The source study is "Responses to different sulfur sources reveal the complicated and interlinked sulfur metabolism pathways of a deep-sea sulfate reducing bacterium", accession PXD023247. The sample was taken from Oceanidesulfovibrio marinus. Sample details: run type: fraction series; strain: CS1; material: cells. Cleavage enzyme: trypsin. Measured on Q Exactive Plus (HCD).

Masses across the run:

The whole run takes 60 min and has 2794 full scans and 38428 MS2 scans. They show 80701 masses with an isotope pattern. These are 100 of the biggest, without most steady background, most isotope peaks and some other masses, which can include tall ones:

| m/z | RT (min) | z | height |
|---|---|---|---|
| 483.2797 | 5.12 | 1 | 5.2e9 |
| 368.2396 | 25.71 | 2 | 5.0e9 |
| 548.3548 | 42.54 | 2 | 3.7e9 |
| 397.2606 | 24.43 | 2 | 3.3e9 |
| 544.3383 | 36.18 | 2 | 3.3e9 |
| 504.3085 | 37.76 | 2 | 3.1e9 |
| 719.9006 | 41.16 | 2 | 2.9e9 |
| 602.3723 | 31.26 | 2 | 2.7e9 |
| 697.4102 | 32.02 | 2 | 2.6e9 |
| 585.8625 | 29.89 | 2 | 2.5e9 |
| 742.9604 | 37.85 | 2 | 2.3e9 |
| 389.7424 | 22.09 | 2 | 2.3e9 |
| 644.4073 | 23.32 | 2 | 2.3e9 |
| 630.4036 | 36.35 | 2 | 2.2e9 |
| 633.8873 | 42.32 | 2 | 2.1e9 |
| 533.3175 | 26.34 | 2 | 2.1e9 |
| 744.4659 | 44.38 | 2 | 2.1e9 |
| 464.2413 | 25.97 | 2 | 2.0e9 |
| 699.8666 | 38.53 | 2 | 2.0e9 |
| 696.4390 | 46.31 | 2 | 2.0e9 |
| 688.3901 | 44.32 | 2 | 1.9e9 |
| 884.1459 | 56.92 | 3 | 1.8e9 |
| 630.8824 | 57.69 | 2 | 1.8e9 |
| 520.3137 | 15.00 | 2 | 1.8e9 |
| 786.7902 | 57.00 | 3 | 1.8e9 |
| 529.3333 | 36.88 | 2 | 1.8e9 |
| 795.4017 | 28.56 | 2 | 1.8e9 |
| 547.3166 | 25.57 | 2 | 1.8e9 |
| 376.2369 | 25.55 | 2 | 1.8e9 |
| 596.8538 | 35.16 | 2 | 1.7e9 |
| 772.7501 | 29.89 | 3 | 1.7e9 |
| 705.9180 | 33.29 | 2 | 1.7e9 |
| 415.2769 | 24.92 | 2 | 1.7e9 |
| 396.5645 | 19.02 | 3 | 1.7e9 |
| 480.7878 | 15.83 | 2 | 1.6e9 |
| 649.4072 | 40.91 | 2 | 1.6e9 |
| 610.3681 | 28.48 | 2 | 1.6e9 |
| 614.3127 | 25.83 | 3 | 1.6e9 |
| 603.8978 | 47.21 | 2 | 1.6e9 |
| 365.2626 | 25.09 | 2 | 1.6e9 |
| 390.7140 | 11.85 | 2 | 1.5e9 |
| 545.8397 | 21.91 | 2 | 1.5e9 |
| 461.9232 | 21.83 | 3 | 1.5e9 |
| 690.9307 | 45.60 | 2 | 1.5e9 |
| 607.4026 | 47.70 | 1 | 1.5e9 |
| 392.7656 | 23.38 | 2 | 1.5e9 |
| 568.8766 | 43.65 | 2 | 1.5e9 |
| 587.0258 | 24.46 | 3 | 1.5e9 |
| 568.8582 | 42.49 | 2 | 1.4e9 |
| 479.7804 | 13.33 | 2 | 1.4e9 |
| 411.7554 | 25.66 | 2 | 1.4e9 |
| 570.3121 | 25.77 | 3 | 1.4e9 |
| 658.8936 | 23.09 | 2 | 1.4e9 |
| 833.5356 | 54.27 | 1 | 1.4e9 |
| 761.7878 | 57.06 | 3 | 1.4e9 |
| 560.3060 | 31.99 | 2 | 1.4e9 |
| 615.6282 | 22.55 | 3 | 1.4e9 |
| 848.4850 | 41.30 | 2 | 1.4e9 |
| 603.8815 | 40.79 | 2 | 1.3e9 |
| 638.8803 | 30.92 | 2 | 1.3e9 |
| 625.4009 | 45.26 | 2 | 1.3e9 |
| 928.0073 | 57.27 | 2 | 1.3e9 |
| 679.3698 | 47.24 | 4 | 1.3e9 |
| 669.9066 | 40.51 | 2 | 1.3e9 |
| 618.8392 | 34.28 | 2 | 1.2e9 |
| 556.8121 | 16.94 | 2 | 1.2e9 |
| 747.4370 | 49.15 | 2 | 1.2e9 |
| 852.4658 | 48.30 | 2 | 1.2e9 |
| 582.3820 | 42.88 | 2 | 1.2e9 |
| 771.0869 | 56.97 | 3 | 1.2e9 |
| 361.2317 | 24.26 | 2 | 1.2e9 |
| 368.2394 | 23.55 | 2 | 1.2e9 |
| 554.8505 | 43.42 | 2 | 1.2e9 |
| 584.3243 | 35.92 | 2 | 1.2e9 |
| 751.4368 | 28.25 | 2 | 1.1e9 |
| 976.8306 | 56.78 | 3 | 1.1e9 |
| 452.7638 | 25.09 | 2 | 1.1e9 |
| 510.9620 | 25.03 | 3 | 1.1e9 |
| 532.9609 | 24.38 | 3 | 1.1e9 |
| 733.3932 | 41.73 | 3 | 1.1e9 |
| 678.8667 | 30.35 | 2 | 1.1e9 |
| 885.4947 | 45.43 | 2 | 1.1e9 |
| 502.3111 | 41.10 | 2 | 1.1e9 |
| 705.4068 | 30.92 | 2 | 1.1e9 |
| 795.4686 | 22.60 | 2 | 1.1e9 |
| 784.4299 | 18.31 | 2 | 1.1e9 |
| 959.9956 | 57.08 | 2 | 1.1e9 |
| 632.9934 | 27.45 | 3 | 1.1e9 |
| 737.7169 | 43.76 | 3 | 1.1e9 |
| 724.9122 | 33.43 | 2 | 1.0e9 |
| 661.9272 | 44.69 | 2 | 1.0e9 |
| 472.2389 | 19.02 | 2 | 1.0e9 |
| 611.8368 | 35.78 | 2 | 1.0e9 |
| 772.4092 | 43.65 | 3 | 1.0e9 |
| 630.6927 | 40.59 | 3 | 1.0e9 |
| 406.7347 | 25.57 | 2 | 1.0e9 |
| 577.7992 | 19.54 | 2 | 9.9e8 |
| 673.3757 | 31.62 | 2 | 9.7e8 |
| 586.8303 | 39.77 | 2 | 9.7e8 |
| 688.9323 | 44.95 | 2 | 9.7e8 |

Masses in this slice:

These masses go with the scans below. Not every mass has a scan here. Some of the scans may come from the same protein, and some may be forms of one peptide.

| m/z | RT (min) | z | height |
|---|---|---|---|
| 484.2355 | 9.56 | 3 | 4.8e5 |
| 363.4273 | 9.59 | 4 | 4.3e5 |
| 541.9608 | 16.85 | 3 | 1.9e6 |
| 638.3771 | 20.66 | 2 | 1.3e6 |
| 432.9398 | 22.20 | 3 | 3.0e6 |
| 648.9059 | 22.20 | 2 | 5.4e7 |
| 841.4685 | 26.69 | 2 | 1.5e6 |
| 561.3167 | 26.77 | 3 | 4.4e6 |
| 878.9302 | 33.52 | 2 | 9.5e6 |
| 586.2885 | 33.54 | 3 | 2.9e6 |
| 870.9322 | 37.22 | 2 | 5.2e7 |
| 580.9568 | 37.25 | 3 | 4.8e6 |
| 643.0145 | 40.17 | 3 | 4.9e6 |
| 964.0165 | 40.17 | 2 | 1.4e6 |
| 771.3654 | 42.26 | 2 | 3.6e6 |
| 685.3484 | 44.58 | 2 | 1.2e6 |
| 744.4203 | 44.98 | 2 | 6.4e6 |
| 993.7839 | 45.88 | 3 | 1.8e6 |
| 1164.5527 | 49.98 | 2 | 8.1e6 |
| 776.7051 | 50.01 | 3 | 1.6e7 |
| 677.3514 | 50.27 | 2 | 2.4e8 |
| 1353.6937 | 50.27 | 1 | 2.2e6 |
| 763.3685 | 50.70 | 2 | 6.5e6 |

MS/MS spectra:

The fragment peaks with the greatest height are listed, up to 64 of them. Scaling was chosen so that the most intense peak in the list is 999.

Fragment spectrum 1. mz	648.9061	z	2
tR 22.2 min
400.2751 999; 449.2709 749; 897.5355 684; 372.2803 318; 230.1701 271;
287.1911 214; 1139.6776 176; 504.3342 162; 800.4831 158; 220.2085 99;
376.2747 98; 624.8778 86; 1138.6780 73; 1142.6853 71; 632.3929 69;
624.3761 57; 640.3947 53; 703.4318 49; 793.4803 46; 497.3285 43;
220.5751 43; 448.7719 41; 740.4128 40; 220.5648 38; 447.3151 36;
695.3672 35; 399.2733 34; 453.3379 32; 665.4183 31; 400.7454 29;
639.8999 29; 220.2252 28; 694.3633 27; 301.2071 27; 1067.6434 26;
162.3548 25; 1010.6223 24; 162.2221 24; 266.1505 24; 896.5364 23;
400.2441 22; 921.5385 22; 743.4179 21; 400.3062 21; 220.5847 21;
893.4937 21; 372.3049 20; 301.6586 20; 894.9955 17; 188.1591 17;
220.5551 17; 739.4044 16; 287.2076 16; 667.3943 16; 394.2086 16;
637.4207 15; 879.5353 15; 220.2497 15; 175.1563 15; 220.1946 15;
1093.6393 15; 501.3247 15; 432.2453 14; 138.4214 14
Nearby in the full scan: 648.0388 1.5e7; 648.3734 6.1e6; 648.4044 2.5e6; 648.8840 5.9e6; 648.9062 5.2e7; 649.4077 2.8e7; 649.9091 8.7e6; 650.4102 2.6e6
Candidates:
1) (+229.16)-GLPPAQGAK(+229.16)	99%
Ion assignments: b2 = 400.2751; y7++ = 449.2709; y7 = 897.5355; a2 = 372.2803; intact tag = 230.1701; b1 = 287.1911; y3 = 504.3342; y6 = 800.4831; y1 = 376.2747; y4 = 632.3929; prec-NH3++ = 640.3947; y5 = 703.4318; b6 = 793.4803; b3 = 497.3285; y2 = 447.3151; b5 = 665.4183; y6++ = 400.7454; prec-H2O++ = 639.8999; y8 = 1010.6223; int(PPA) = 266.1505; b8 = 921.5385; int(PPAQ) = 394.2086; a5 = 637.4207

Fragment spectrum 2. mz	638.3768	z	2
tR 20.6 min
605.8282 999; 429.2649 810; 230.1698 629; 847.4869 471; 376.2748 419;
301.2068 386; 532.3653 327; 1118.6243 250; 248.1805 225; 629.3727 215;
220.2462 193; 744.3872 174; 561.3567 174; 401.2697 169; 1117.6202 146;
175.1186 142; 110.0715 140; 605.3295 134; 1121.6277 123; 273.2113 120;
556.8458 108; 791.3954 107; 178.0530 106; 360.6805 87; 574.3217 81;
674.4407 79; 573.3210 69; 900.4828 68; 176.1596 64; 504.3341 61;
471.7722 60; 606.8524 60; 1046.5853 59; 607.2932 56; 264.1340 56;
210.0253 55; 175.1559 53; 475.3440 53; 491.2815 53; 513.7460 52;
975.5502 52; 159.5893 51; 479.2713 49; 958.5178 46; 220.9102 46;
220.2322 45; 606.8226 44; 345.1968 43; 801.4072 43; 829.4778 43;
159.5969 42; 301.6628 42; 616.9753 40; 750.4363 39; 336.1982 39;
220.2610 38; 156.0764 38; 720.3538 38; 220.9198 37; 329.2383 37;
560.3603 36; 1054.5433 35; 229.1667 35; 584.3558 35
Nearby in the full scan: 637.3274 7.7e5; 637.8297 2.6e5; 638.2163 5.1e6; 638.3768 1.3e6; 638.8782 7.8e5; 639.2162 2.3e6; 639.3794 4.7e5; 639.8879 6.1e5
Candidates:
1) (+229.16)-AQPW(+31.99)GVK(+229.16)	90%
Ion assignments: b2 = 429.2649; intact tag = 230.1698; y5 = 847.4869; y1 = 376.2748; b1 = 301.2068; y3 = 532.3653; prec-H2O++ = 629.3727; b4 = 744.3872; a2 = 401.2697; a1 = 273.2113; b6 = 900.4828; y2 = 475.3440; y6 = 975.5502; y6-NH3 = 958.5178; b5 = 801.4072; y4 = 750.4363

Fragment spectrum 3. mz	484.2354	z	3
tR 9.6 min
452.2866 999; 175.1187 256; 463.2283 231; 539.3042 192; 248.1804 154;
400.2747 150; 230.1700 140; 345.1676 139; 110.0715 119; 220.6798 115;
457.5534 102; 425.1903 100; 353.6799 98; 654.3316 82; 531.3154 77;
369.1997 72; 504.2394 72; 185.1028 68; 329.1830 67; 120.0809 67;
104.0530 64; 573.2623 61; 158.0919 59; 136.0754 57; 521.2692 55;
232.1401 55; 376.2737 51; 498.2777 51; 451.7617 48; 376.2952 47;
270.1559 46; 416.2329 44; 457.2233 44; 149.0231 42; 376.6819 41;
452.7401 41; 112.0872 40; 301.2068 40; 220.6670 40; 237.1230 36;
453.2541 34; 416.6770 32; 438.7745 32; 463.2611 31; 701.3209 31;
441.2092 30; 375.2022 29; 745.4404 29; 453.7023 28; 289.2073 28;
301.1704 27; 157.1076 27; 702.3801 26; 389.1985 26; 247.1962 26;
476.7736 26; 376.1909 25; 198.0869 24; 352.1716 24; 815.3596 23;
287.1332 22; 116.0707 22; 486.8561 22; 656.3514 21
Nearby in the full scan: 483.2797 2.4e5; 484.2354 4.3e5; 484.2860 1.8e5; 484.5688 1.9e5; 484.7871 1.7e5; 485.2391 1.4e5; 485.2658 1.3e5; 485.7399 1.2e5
Candidates:
1) (+229.16)-C(+57.02)NM(+15.99)FNGLHGR	95%
Ion assignments: y1 = 175.1187; y5 = 539.3042; intact tag = 230.1700; H immonium = 110.0715; y3 = 369.1997; b2 = 504.2394; y3++ = 185.1028; F immonium = 120.0809; M immonium = 104.0530; y1-NH3 = 158.0919; y2 = 232.1401; y5++ = 270.1559; R-NH3 immonium = 112.0872; y1-H2O = 157.1076; y3-NH3 = 352.1716

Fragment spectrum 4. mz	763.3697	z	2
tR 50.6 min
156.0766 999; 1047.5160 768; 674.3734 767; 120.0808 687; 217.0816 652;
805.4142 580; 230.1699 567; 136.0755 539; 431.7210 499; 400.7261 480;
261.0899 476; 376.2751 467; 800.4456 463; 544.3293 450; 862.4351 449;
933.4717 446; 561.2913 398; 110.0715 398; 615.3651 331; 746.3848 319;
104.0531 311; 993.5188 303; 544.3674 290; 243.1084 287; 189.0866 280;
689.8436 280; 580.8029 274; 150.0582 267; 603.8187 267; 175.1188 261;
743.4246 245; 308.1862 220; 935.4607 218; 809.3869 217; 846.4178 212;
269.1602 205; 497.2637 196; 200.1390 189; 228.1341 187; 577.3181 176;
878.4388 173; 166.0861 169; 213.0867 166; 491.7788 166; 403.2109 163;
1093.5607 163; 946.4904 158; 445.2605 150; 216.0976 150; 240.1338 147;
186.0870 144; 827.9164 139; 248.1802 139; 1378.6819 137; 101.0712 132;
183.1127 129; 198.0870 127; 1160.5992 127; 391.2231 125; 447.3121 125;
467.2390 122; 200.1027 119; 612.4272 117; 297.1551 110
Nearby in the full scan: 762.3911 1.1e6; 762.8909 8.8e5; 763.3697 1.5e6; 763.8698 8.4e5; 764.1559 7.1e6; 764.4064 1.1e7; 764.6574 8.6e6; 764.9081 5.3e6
Candidates:
1) (+229.16)-MAEIMGANISEM	99%
Ion assignments: b8 = 1047.5160; b4 = 674.3734; b5 = 805.4142; intact tag = 230.1699; y2-H2O = 261.0899; b6 = 862.4351; b7 = 933.4717; b3 = 561.2913; M immonium = 104.0531; int(GAN) = 243.1084; y1 = 150.0582; b9 = 1160.5992

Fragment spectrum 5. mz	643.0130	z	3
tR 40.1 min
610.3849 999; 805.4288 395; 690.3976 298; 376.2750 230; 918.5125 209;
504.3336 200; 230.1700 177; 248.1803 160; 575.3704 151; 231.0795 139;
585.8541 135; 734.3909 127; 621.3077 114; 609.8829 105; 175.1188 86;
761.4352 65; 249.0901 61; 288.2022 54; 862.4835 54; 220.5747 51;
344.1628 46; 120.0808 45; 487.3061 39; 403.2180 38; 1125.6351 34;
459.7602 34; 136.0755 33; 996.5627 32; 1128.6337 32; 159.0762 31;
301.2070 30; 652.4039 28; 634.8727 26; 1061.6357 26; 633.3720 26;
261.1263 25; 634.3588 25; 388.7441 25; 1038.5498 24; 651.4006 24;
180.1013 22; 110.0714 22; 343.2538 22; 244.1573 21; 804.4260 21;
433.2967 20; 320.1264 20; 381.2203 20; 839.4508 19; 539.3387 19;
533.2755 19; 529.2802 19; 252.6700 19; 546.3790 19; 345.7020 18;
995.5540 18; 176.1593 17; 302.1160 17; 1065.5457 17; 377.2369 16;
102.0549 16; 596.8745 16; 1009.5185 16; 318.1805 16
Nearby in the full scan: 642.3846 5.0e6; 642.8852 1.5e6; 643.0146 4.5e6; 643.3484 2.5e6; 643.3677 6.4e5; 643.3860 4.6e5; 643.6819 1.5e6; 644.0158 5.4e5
Candidates:
1) (+229.16)-FEDIAIM(+15.99)TAN(+0.98)AQK(+229.16)	99%
Ion assignments: b5 = 805.4288; y4 = 690.3976; y1 = 376.2750; b6 = 918.5125; y2 = 504.3336; intact tag = 230.1700; y3 = 575.3704; int(M(+15.99)T-H2O) = 231.0795; b4 = 734.3909; b3 = 621.3077; y5 = 761.4352; int(M(+15.99)T) = 249.0901; y6 = 862.4835; F immonium = 120.0808; y2-NH3 = 487.3061; int(IM(+15.99)) = 261.1263; y2-NH3++ = 244.1573; int(M(+15.99)TA) = 320.1264; y5++ = 381.2203; y2++ = 252.6700; y4++ = 345.7020; int(M(+15.99)TA-H2O) = 302.1160; b7 = 1065.5457; b1 = 377.2369; E immonium = 102.0549; y7 = 1009.5185

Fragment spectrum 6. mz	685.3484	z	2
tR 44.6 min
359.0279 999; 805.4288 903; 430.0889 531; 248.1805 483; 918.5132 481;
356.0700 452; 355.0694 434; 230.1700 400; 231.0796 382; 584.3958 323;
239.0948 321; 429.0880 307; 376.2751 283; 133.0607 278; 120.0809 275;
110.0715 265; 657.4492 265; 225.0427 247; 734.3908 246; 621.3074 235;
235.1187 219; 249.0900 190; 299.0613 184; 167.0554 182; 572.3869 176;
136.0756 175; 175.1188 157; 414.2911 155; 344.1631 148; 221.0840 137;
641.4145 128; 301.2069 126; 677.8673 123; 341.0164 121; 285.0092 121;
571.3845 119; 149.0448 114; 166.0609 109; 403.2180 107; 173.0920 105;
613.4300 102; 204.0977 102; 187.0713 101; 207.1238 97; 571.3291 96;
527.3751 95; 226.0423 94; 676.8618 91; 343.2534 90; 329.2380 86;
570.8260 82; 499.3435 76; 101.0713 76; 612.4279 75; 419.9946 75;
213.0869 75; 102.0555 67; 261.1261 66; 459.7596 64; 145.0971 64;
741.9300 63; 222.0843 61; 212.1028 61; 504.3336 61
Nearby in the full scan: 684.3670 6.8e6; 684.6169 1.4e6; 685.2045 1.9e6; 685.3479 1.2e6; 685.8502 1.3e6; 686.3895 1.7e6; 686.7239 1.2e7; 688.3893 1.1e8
Against scan 5, the neutral mass is about 557.33 Da lighter. Recurring here: scan 5's b3, b4, b5 and b6. Moved by the same mass: scan 5's y4 to 133.0607 (y1 here), y5 to 204.0977 (y2 here).
Candidates:
1) (+229.16)-FEDIAIM(+15.99)TAN	99%
Ion assignments: b5 = 805.4288; b6 = 918.5132; intact tag = 230.1700; y1 = 133.0607; F immonium = 120.0809; b4 = 734.3908; b3 = 621.3074; y2 = 204.0977; y2-NH3 = 187.0713; E immonium = 102.0555

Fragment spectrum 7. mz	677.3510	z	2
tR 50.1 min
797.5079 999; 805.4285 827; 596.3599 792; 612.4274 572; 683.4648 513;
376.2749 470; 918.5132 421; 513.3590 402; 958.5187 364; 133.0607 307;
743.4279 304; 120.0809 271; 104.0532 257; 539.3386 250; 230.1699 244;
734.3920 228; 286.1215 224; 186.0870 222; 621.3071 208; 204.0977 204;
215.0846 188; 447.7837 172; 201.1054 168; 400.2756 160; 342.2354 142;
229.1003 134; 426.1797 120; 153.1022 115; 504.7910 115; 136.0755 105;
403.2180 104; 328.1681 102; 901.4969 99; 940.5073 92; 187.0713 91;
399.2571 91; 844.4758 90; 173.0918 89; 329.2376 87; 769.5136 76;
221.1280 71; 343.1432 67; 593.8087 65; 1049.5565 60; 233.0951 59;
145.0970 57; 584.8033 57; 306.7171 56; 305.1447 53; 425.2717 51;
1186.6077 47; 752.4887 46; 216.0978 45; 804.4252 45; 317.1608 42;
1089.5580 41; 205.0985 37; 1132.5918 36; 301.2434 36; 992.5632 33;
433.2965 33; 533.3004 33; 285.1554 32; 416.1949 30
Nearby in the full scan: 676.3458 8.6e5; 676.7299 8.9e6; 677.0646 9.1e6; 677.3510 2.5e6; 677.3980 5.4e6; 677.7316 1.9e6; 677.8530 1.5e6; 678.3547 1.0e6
Compared with scan 6, the neutral mass is about 15.99 Da lighter. Recurring here: that scan's b3, b4, b5, b6, y1 and y2.
Candidates:
1) (+229.16)-FEDIAIMTAN	99%
Ion assignments: b5 = 805.4285; b6 = 918.5132; y1 = 133.0607; F immonium = 120.0809; M immonium = 104.0532; intact tag = 230.1699; b4 = 734.3920; y2-H2O = 186.0870; b3 = 621.3071; y2 = 204.0977; y2-NH3 = 187.0713; b7 = 1049.5565; y3 = 305.1447; y2 isotope = 205.0985; b8-H2O = 1132.5918

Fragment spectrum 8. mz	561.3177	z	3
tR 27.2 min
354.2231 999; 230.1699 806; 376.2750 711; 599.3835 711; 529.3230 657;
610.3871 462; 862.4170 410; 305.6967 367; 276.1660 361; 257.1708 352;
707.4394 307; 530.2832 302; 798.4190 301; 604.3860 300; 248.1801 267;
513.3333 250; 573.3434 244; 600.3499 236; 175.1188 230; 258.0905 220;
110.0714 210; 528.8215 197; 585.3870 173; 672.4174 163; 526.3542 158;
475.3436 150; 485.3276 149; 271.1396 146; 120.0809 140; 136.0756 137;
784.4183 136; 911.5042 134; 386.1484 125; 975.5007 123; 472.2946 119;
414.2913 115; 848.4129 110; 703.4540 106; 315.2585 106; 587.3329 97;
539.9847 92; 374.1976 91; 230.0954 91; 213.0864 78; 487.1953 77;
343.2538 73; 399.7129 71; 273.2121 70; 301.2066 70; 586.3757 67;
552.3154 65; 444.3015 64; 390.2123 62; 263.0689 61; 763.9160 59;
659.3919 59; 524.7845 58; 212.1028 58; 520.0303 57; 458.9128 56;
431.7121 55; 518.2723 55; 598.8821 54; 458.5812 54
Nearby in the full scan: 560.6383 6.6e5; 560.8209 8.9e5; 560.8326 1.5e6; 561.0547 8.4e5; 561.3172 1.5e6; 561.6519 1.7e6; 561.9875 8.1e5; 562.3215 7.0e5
Candidates:
1) (+229.16)-ALADM(+15.99)DLPPHK(+229.16)	99%
Ion assignments: y4++ = 354.2231; intact tag = 230.1699; y1 = 376.2750; y3 = 610.3871; b6 = 862.4170; y3++ = 305.6967; y2++ = 257.1708; y4 = 707.4394; b6-CH4SO = 798.4190; y2 = 513.3333; b4 = 600.3499; H immonium = 110.0714; b3 = 485.3276; b7-CH4SO = 911.5042; b7 = 975.5007; b2 = 414.2913; prec-CH4SO+++ = 539.9847; a1 = 273.2121; b1 = 301.2066

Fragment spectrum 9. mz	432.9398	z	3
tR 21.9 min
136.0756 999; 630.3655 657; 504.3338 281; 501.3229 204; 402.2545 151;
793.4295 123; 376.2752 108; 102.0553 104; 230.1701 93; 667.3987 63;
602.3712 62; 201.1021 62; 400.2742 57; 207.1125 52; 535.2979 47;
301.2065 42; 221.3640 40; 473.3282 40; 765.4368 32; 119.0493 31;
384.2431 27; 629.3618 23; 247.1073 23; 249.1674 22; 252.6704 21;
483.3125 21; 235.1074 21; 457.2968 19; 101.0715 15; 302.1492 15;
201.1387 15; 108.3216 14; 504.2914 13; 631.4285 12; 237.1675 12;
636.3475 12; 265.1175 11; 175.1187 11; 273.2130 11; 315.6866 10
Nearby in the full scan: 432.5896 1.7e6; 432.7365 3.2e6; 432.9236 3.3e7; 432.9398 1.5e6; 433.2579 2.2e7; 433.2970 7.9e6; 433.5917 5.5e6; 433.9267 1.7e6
Same neutral mass as scan 1, at another charge and at about the same time. The peaks in common include that scan's b2, y1 and y3.
Candidates:
1) (+229.16)-GLPPAQGAK(+229.16)	80%
2) something else	20%
Ion assignments: y3 = 504.3338; y1 = 376.2752; intact tag = 230.1701; b2 = 400.2742; y3++ = 252.6704; Q immonium = 101.0715
Likely co-fragmented peptide: (+229.16)-ATVEYAGK(+229.16) (3+, m/z 432.92): b2 = 402.2545; b3 = 501.3229; b4 = 630.3655; y4 = 667.3987; b5 = 793.4295

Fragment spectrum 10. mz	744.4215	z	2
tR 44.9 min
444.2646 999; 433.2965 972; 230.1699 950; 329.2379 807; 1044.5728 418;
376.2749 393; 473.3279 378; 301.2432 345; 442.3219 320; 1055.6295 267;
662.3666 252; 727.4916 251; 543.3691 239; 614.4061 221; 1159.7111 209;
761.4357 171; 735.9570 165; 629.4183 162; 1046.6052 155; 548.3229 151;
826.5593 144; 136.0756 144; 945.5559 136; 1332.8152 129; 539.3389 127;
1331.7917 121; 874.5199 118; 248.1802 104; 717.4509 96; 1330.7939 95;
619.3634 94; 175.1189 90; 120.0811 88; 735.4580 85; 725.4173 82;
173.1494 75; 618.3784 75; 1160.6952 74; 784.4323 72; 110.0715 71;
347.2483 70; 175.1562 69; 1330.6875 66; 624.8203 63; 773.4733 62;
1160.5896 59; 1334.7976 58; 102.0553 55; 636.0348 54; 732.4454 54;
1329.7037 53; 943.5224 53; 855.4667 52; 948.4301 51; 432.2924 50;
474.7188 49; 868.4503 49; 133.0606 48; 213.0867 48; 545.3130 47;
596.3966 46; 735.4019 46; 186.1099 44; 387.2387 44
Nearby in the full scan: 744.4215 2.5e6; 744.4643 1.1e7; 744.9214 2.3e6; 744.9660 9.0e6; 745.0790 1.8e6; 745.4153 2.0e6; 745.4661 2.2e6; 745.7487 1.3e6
Candidates:
1) (+229.16)-VN(+0.98)TFAWYK(+229.16)	99%
Ion assignments: b2 = 444.2646; intact tag = 230.1699; b1 = 329.2379; y6 = 1044.5728; y1 = 376.2749; a1 = 301.2432; Y immonium = 136.0756; y2 = 539.3389; F immonium = 120.0811; y3 = 725.4173; y5 = 943.5224; b3 = 545.3130

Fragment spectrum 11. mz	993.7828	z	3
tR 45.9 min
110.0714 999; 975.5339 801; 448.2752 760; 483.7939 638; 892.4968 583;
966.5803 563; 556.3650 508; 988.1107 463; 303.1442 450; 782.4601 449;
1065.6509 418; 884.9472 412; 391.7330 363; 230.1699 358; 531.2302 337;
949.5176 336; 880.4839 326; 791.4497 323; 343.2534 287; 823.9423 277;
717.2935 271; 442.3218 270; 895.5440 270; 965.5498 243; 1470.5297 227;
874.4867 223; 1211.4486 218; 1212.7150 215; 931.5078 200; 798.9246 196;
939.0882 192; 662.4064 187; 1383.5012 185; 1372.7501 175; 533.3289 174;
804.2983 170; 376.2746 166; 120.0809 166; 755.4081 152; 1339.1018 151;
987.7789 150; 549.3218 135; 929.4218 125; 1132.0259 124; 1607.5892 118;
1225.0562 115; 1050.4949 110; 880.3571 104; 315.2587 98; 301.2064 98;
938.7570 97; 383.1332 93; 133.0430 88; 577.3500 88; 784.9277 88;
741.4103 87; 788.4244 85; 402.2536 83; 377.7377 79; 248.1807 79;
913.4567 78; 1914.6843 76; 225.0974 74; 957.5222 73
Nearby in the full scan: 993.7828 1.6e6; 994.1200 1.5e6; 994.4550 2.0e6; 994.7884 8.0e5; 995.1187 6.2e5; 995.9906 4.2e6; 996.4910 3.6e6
Candidates:
1) (+229.16)-LVNPELAVFC(+57.02)HSGDGC(+57.02)NYGEGGNHF	99%
Ion assignments: H immonium = 110.0714; b7 = 966.5803; b3 = 556.3650; prec-NH3+++ = 988.1107; y2 = 303.1442; b5 = 782.4601; b8 = 1065.6509; b14++ = 884.9472; intact tag = 230.1699; y5 = 531.2302; b1 = 343.2534; y7 = 717.2935; b2 = 442.3218; b6 = 895.5440; y14 = 1470.5297; y11 = 1211.4486; b9 = 1212.7150; b12++ = 798.9246; y13 = 1383.5012; b10 = 1372.7501; y15++ = 804.2983; F immonium = 120.0809; b11++ = 755.4081; b23++ = 1339.1018; prec-H2O+++ = 987.7789; b18++ = 1132.0259; y15 = 1607.5892; b20++ = 1225.0562; b17++ = 1050.4949; y8 = 880.3571; a1 = 315.2587; C(cam) immonium = 133.0430; b15++ = 913.4567; y17 = 1914.6843; int(HS) = 225.0974

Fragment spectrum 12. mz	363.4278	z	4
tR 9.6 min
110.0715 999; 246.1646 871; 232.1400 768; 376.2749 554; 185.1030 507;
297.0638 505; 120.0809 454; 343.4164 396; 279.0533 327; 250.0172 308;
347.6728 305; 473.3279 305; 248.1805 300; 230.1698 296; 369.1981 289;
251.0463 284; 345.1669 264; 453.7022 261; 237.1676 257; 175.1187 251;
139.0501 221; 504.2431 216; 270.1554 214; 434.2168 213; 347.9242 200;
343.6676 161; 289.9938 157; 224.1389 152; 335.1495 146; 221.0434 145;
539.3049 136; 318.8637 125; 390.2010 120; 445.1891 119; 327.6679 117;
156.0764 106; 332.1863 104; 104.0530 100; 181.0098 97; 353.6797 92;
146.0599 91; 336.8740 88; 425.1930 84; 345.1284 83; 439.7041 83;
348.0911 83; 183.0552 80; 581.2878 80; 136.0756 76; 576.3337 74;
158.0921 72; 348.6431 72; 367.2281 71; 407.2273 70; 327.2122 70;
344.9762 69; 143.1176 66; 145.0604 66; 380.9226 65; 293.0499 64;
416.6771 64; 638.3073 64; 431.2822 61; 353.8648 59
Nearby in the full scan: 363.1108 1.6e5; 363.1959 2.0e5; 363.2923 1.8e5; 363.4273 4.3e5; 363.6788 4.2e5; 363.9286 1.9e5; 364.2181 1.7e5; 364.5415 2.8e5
The same neutral mass as scan 3, in a different charge state and at about the same time. Shared peaks include that scan's b2, y1, y2, y3, y3++, y5 and y5++.
Candidates:
1) (+229.16)-C(+57.02)NM(+15.99)FNGLHGR	99%
Ion assignments: H immonium = 110.0715; y2 = 232.1400; y3++ = 185.1030; F immonium = 120.0809; intact tag = 230.1698; y3 = 369.1981; y1 = 175.1187; b2 = 504.2431; y5++ = 270.1554; y5 = 539.3049; b1 = 390.2010; M immonium = 104.0530; y1-NH3 = 158.0921

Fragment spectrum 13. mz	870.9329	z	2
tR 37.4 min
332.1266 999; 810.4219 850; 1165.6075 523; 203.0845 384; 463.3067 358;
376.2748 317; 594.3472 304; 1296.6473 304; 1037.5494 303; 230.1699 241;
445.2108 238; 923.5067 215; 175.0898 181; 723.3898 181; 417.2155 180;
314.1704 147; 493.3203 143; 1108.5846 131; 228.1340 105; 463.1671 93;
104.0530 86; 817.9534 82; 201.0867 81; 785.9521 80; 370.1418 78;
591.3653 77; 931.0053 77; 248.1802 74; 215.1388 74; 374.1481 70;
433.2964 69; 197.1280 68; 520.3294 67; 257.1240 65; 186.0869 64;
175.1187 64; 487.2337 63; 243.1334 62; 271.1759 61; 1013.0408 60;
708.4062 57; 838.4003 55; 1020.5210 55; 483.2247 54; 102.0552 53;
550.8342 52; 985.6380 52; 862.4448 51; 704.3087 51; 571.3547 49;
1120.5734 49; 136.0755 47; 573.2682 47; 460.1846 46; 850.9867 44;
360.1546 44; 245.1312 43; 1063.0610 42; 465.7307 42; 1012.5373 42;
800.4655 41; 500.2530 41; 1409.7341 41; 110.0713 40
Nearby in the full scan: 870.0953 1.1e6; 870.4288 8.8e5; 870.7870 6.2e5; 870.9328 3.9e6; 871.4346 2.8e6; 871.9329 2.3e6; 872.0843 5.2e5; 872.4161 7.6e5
Candidates:
1) MAEIMGANISEMSK(+229.16)	99%
Ion assignments: b3 = 332.1266; y5 = 810.4219; y9 = 1165.6075; b2 = 203.0845; y2 = 463.3067; y1 = 376.2748; y3 = 594.3472; y10 = 1296.6473; y7 = 1037.5494; intact tag = 230.1699; b4 = 445.2108; y6 = 923.5067; a2 = 175.0898; y4 = 723.3898; a4 = 417.2155; int(AEI) = 314.1704; y8 = 1108.5846; int(NI) = 228.1340; M immonium = 104.0530; int(AE) = 201.0867; int(EI-CO) = 215.1388; int(MGAN) = 374.1481; int(AN) = 186.0869; int(EI) = 243.1334; y7-NH3 = 1020.5210; E immonium = 102.0552; b7 = 704.3087; int(IM) = 245.1312; y11 = 1409.7341

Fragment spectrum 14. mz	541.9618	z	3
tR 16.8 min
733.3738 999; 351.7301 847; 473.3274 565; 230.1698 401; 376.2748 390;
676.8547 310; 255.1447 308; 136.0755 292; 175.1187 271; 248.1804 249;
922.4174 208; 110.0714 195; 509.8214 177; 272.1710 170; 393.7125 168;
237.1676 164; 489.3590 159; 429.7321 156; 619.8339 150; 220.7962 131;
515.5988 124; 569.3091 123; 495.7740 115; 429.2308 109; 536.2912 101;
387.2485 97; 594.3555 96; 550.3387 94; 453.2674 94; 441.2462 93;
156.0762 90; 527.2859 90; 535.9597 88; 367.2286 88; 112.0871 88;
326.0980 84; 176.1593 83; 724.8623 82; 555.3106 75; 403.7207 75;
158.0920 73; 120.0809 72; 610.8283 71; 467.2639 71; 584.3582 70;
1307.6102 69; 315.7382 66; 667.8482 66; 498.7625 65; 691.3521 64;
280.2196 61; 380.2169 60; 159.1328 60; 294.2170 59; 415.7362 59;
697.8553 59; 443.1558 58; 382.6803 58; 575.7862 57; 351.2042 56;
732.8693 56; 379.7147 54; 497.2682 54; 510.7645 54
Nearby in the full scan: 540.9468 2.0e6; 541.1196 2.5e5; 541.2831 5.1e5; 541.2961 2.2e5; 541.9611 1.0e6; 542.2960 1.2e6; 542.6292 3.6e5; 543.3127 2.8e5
Candidates:
1) (+229.16)-K(+229.16)DAC(+57.02)GFTNPR	99%
Ion assignments: b2++ = 351.7301; intact tag = 230.1698; b8++ = 676.8547; y2-NH3 = 255.1447; y1 = 175.1187; y8 = 922.4174; y2 = 272.1710; b7++ = 619.8339; b6++ = 569.3091; b5++ = 495.7740; prec-H2O+++ isotope = 536.2912; b3++ = 387.2485; prec-H2O+++ = 535.9597; R-NH3 immonium = 112.0871; y1-NH3 = 158.0920; F immonium = 120.0809; b7-H2O++ = 610.8283; b4++ = 467.2639; b8-H2O++ = 667.8482; y6 = 691.3521; b1++ = 294.2170

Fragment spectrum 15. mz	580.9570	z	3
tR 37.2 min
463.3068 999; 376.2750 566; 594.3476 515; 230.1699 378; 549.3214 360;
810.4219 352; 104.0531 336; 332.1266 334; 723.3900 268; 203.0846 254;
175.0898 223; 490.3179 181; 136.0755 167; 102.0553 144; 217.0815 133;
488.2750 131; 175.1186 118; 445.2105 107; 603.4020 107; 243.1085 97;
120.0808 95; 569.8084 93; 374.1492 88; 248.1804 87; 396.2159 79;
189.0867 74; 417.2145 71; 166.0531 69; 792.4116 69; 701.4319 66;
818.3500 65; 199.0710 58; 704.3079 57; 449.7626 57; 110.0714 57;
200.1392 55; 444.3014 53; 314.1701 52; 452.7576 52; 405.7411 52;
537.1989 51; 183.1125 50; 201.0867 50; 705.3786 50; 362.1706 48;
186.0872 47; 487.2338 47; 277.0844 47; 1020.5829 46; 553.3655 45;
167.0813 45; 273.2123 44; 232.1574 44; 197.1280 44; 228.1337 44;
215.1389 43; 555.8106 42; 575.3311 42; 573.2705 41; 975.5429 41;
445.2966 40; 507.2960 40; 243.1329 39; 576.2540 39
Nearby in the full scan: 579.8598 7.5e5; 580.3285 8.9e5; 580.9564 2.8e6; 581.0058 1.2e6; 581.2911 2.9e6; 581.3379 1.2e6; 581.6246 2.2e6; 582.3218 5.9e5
Same neutral mass as scan 13, at another charge and at about the same time. The peaks in common include scan 13's b3, b4, b7, y1, y2, y3, y4 and y5.
Candidates:
1) MAEIMGANISEMSK(+229.16)	99%
Ion assignments: y2 = 463.3068; y1 = 376.2750; y3 = 594.3476; intact tag = 230.1699; y5 = 810.4219; M immonium = 104.0531; b3 = 332.1266; y4 = 723.3900; b2 = 203.0846; a2 = 175.0898; E immonium = 102.0553; int(SE) = 217.0815; b4 = 445.2105; int(GAN) = 243.1085; int(MGAN) = 374.1492; int(SE-CO) = 189.0867; a4 = 417.2145; y5-H2O = 792.4116; b8 = 818.3500; int(SE-H2O) = 199.0710; b7 = 704.3079; int(NI-CO) = 200.1392; int(AEI) = 314.1701; int(AE) = 201.0867; y4-H2O = 705.3786; int(AN) = 186.0872; y2++ = 232.1574; int(NI) = 228.1337; int(EI-CO) = 215.1389; y2-H2O = 445.2966; int(EI) = 243.1329; b5 = 576.2540

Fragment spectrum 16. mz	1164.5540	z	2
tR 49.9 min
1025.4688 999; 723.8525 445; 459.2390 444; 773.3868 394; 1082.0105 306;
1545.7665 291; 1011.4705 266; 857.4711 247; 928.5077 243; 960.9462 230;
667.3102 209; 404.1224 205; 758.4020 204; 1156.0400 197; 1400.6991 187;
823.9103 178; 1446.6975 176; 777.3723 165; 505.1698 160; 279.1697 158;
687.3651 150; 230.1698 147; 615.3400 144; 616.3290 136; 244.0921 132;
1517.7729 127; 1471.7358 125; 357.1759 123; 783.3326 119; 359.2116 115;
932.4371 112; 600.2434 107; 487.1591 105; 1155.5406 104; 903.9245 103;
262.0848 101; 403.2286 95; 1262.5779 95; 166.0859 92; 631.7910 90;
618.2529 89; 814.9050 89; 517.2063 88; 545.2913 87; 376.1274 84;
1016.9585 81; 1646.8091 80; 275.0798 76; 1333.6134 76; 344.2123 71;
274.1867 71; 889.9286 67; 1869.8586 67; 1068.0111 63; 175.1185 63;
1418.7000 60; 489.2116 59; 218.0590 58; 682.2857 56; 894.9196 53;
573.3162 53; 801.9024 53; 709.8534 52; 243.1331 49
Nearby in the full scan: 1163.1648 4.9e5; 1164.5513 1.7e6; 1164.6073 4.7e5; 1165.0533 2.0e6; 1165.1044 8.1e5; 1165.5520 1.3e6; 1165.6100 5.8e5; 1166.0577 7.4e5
Candidates:
1) (+229.16)-NDRPNFC(+57.02)EALVTC(+57.02)GGELF	99%
Ion assignments: b16++ = 1025.4688; b10++ = 723.8525; b2 = 459.2390; b11++ = 773.3868; b17++ = 1082.0105; b11 = 1545.7665; b15++ = 960.9462; b9++ = 667.3102; int(C(+57.02)GGE) = 404.1224; prec-NH3++ = 1156.0400; b12++ = 823.9103; b10 = 1446.6975; y2 = 279.1697; intact tag = 230.1698; b3 = 615.3400; int(GGE) = 244.0921; a11 = 1517.7729; int(GGEL) = 357.1759; y7 = 783.3326; b14++ = 932.4371; prec-H2O++ = 1155.5406; b13++ = 903.9245; int(TC(+57.02)) = 262.0848; b8 = 1262.5779; y1 = 166.0859; b12-H2O++ = 814.9050; int(TC(+57.02)GG) = 376.1274; b16-NH3++ = 1016.9585; b12 = 1646.8091; int(C(+57.02)GG) = 275.0798; b9 = 1333.6134; b1 = 344.2123; y16 = 1869.8586; a10 = 1418.7000; int(C(+57.02)G) = 218.0590; y6 = 682.2857; b13-H2O++ = 894.9196; int(EL) = 243.1331

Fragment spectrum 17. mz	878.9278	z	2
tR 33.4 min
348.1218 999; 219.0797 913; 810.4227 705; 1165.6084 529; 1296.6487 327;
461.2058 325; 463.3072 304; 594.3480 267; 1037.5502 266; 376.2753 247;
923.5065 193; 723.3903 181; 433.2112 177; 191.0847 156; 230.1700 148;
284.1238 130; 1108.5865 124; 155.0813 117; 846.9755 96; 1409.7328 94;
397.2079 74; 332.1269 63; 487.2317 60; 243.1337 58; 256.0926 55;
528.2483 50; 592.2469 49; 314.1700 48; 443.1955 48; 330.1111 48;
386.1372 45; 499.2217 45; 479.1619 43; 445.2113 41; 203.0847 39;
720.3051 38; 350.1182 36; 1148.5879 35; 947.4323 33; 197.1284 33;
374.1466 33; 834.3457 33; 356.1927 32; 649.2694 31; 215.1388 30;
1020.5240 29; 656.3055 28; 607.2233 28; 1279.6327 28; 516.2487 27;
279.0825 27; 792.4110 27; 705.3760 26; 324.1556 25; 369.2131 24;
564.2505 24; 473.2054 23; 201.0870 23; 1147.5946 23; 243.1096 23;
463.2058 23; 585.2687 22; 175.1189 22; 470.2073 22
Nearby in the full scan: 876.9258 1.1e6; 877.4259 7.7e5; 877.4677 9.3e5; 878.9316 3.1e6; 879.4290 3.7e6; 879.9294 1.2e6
Compared with scan 13, the neutral mass is about 15.99 Da heavier. The peaks in common include that scan's y4, y5, y6, y7, y8, y9, y10 and y11. Moved by the same mass: that scan's b2 to 219.0797, b3 to 348.1218, b4 to 461.2058, b7 to 720.3051.
Candidates:
1) M(+15.99)AEIMGANISEMSK(+229.16)	99%
Ion assignments: b3 = 348.1218; b2 = 219.0797; y5 = 810.4227; y9 = 1165.6084; y10 = 1296.6487; b4 = 461.2058; y2 = 463.3072; y3 = 594.3480; y7 = 1037.5502; y1 = 376.2753; y6 = 923.5065; y4 = 723.3903; a4 = 433.2112; a2 = 191.0847; intact tag = 230.1700; b3-CH4SO = 284.1238; y8 = 1108.5865; b2-CH4SO = 155.0813; y11 = 1409.7328; b4-CH4SO = 397.2079; int(EI) = 243.1337; b5-CH4SO = 528.2483; b5 = 592.2469; int(AEI) = 314.1700; b4-H2O = 443.1955; b3-H2O = 330.1111; int(AEIM) = 445.2113; b7 = 720.3051; y9-NH3 = 1148.5879; b9 = 947.4323; int(MGAN) = 374.1466; b8 = 834.3457; int(GANI) = 356.1927; b6 = 649.2694; int(EI-CO) = 215.1388; y7-NH3 = 1020.5240; b7-CH4SO = 656.3055; y10-NH3 = 1279.6327; y5-H2O = 792.4110; y11++ = 705.3760; a5 = 564.2505; int(AE) = 201.0870; y9-H2O = 1147.5946; int(GAN) = 243.1096; b6-CH4SO = 585.2687

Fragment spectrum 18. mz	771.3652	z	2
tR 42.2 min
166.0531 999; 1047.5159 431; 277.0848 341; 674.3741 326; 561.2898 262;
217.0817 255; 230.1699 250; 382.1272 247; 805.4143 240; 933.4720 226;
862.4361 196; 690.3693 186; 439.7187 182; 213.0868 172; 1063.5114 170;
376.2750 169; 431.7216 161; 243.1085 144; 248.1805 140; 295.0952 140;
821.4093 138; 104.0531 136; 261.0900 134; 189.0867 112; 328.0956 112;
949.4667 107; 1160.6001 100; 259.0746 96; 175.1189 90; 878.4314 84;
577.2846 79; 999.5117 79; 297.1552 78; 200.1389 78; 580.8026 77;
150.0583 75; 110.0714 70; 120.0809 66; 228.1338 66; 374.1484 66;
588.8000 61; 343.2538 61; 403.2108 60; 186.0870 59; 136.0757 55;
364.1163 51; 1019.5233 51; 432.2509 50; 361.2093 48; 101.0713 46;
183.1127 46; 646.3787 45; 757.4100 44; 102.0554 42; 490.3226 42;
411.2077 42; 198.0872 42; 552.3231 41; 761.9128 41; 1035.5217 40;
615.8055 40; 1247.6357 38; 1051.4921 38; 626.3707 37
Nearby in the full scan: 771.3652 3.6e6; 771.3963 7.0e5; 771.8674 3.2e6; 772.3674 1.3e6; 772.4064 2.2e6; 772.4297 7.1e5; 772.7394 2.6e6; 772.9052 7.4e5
Against scan 4, the neutral mass is about 15.99 Da heavier. The peaks in common include that scan's b3, b4, b5, b6, b7, b8 and b9. Moved by the same mass: scan 4's y1 to 166.0531.
Candidates:
1) (+229.16)-MAEIMGANISEM(+15.99)	99%
Ion assignments: y1 = 166.0531; b8 = 1047.5159; y2-H2O = 277.0848; b4 = 674.3741; b3 = 561.2898; int(SE) = 217.0817; intact tag = 230.1699; y3 = 382.1272; b5 = 805.4143; b7 = 933.4720; b6 = 862.4361; int(GAN) = 243.1085; y2 = 295.0952; M immonium = 104.0531; int(SE-CO) = 189.0867; b9 = 1160.6001; int(NI-CO) = 200.1389; int(NI) = 228.1338; int(MGAN) = 374.1484; int(AN) = 186.0870; y3-H2O = 364.1163; a8 = 1019.5233; b2 = 432.2509; b1 = 361.2093; a4 = 646.3787; E immonium = 102.0554; b10 = 1247.6357

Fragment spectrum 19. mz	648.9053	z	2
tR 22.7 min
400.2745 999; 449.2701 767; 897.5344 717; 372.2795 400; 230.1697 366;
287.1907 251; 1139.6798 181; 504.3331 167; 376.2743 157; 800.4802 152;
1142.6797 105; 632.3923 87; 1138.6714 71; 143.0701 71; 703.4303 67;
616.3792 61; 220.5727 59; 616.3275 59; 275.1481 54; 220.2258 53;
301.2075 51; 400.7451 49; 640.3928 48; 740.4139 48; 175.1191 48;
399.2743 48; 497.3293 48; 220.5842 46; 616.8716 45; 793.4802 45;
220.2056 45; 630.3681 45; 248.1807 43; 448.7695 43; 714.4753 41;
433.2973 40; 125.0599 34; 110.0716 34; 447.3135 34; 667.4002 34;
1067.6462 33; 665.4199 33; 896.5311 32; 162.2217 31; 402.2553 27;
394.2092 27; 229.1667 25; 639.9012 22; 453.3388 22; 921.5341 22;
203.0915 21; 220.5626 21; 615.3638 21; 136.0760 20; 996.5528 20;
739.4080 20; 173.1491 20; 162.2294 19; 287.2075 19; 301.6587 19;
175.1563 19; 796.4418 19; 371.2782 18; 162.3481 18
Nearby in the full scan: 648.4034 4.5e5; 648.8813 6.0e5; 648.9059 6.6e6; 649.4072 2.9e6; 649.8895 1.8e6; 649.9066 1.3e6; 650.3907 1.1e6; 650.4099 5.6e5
The same precursor as scan 1. Recurring here: that scan's y2, y3, y4, y5, y6, y6++, y7 and y7++.
Candidates:
1) (+229.16)-GLPPAQGAK(+229.16)	99%
Ion assignments: b2 = 400.2745; y7++ = 449.2701; y7 = 897.5344; a2 = 372.2795; intact tag = 230.1697; b1 = 287.1907; y3 = 504.3331; y1 = 376.2743; y6 = 800.4802; y4 = 632.3923; y5 = 703.4303; y6++ = 400.7451; prec-NH3++ = 640.3928; b3 = 497.3293; b6 = 793.4802; y2 = 447.3135; b5 = 665.4199; int(PPAQ) = 394.2092; prec-H2O++ = 639.9012; b8 = 921.5341; y4-NH3 = 615.3638

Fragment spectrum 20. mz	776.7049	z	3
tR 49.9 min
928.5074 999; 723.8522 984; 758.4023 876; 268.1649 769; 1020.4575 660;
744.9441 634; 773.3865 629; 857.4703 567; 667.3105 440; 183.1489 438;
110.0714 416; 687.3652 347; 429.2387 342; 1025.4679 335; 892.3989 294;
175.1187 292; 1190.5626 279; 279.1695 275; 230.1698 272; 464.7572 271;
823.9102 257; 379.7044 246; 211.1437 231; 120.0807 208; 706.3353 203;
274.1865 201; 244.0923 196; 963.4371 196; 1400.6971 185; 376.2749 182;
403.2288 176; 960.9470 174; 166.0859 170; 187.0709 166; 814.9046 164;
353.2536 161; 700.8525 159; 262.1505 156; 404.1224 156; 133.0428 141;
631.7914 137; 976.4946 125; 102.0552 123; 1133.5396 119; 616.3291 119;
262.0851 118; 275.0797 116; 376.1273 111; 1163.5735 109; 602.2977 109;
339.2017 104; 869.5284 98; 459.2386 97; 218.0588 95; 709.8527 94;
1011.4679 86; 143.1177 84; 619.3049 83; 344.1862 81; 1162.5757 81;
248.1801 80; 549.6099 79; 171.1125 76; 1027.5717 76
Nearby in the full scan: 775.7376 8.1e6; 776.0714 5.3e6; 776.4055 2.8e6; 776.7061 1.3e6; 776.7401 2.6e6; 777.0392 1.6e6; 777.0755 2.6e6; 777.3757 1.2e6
The same neutral mass as scan 16, at another charge and at about the same time. The peaks in common include that scan's b9++, b10++, b11++, b12++, b15++, b16++, y1 and y2.
Candidates:
1) (+229.16)-NDRPNFC(+57.02)EALVTC(+57.02)GGELF	99%
Ion assignments: b10++ = 723.8522; b11++ = 773.3865; b9++ = 667.3105; b16++ = 1025.4679; y2 = 279.1695; intact tag = 230.1698; b12++ = 823.9102; F immonium = 120.0807; int(GGE) = 244.0923; b15++ = 960.9470; y1 = 166.0859; b12-H2O++ = 814.9046; int(C(+57.02)GGE) = 404.1224; C(cam) immonium = 133.0428; b8++ = 631.7914; E immonium = 102.0552; b7 = 1133.5396; int(C(+57.02)GG) = 275.0797; int(TC(+57.02)GG) = 376.1273; b2 = 459.2386

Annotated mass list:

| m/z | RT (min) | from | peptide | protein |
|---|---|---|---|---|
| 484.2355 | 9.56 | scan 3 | (+229.16)-C(+57.02)NM(+15.99)FNGLHGR | 2-oxoacid ferredoxin oxidoreductase (A0A6P1ZBS4) |
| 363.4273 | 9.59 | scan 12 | (+229.16)-C(+57.02)NM(+15.99)FNGLHGR | 2-oxoacid ferredoxin oxidoreductase (A0A6P1ZBS4) |
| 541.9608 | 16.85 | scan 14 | (+229.16)-K(+229.16)DAC(+57.02)GFTNPR | Iron-containing alcohol dehydrogenase (A0A6P1Z9T4) |
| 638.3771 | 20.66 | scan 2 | (+229.16)-AQPW(+31.99)GVK(+229.16) | 2-oxoacid ferredoxin oxidoreductase (A0A6P1ZBS4) |
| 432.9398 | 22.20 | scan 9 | (+229.16)-GLPPAQGAK(+229.16) (uncertain) | 2-oxoacid ferredoxin oxidoreductase (A0A6P1ZBS4), if the peptide is right |
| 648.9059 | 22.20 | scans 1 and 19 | (+229.16)-GLPPAQGAK(+229.16) | 2-oxoacid ferredoxin oxidoreductase (A0A6P1ZBS4) |
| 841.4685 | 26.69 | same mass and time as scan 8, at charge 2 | (+229.16)-ALADM(+15.99)DLPPHK(+229.16) | 2-oxoacid ferredoxin oxidoreductase (A0A6P1ZBS4) |
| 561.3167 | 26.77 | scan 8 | (+229.16)-ALADM(+15.99)DLPPHK(+229.16) | 2-oxoacid ferredoxin oxidoreductase (A0A6P1ZBS4) |
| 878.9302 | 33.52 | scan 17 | M(+15.99)AEIMGANISEMSK(+229.16) | Iron-containing alcohol dehydrogenase (A0A6P1Z9T4) |
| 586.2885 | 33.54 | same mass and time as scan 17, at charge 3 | M(+15.99)AEIMGANISEMSK(+229.16) | Iron-containing alcohol dehydrogenase (A0A6P1Z9T4) |
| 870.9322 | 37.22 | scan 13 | MAEIMGANISEMSK(+229.16) | Iron-containing alcohol dehydrogenase (A0A6P1Z9T4) |
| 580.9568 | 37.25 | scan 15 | MAEIMGANISEMSK(+229.16) | Iron-containing alcohol dehydrogenase (A0A6P1Z9T4) |
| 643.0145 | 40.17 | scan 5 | (+229.16)-FEDIAIM(+15.99)TAN(+0.98)AQK(+229.16) | Iron-containing alcohol dehydrogenase (A0A6P1Z9T4) |
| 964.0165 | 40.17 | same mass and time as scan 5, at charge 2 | (+229.16)-FEDIAIM(+15.99)TAN(+0.98)AQK(+229.16) | Iron-containing alcohol dehydrogenase (A0A6P1Z9T4) |
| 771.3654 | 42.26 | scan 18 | (+229.16)-MAEIMGANISEM(+15.99) | Iron-containing alcohol dehydrogenase (A0A6P1Z9T4) |
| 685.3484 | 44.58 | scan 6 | (+229.16)-FEDIAIM(+15.99)TAN | Iron-containing alcohol dehydrogenase (A0A6P1Z9T4) |
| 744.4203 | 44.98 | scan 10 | (+229.16)-VN(+0.98)TFAWYK(+229.16) | 2-oxoacid ferredoxin oxidoreductase (A0A6P1ZBS4) |
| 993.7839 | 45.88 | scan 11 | (+229.16)-LVNPELAVFC(+57.02)HSGDGC(+57.02)NYGEGGNHF | 2-oxoacid ferredoxin oxidoreductase (A0A6P1ZBS4) |
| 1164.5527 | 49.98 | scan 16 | (+229.16)-NDRPNFC(+57.02)EALVTC(+57.02)GGELF | 2-oxoacid ferredoxin oxidoreductase (A0A6P1ZBS4) |
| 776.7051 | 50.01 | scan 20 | (+229.16)-NDRPNFC(+57.02)EALVTC(+57.02)GGELF | 2-oxoacid ferredoxin oxidoreductase (A0A6P1ZBS4) |
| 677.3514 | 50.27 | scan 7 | (+229.16)-FEDIAIMTAN | Iron-containing alcohol dehydrogenase (A0A6P1Z9T4) |
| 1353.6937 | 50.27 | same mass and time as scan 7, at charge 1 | (+229.16)-FEDIAIMTAN | Iron-containing alcohol dehydrogenase (A0A6P1Z9T4) |
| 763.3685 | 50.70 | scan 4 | (+229.16)-MAEIMGANISEM | Iron-containing alcohol dehydrogenase (A0A6P1Z9T4) |

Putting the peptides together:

- Scans 1, 2, 3, 8, 10, 11, 12, 16, 19 and 20: 7 peptides of 2-oxoacid ferredoxin oxidoreductase (DQK91_21480, A0A6P1ZBS4). These scans cover residues 30-40, 59-102, 141-147, 204-211 and 248-265 of its 282 residues. Scan 9 may belong here too.
- Scans 4, 5, 6, 7, 13, 14, 15, 17 and 18: 5 peptides of Iron-containing alcohol dehydrogenase (DQK91_21595, A0A6P1Z9T4). These scans cover residues 307-320 and 357-378 of its 393 residues.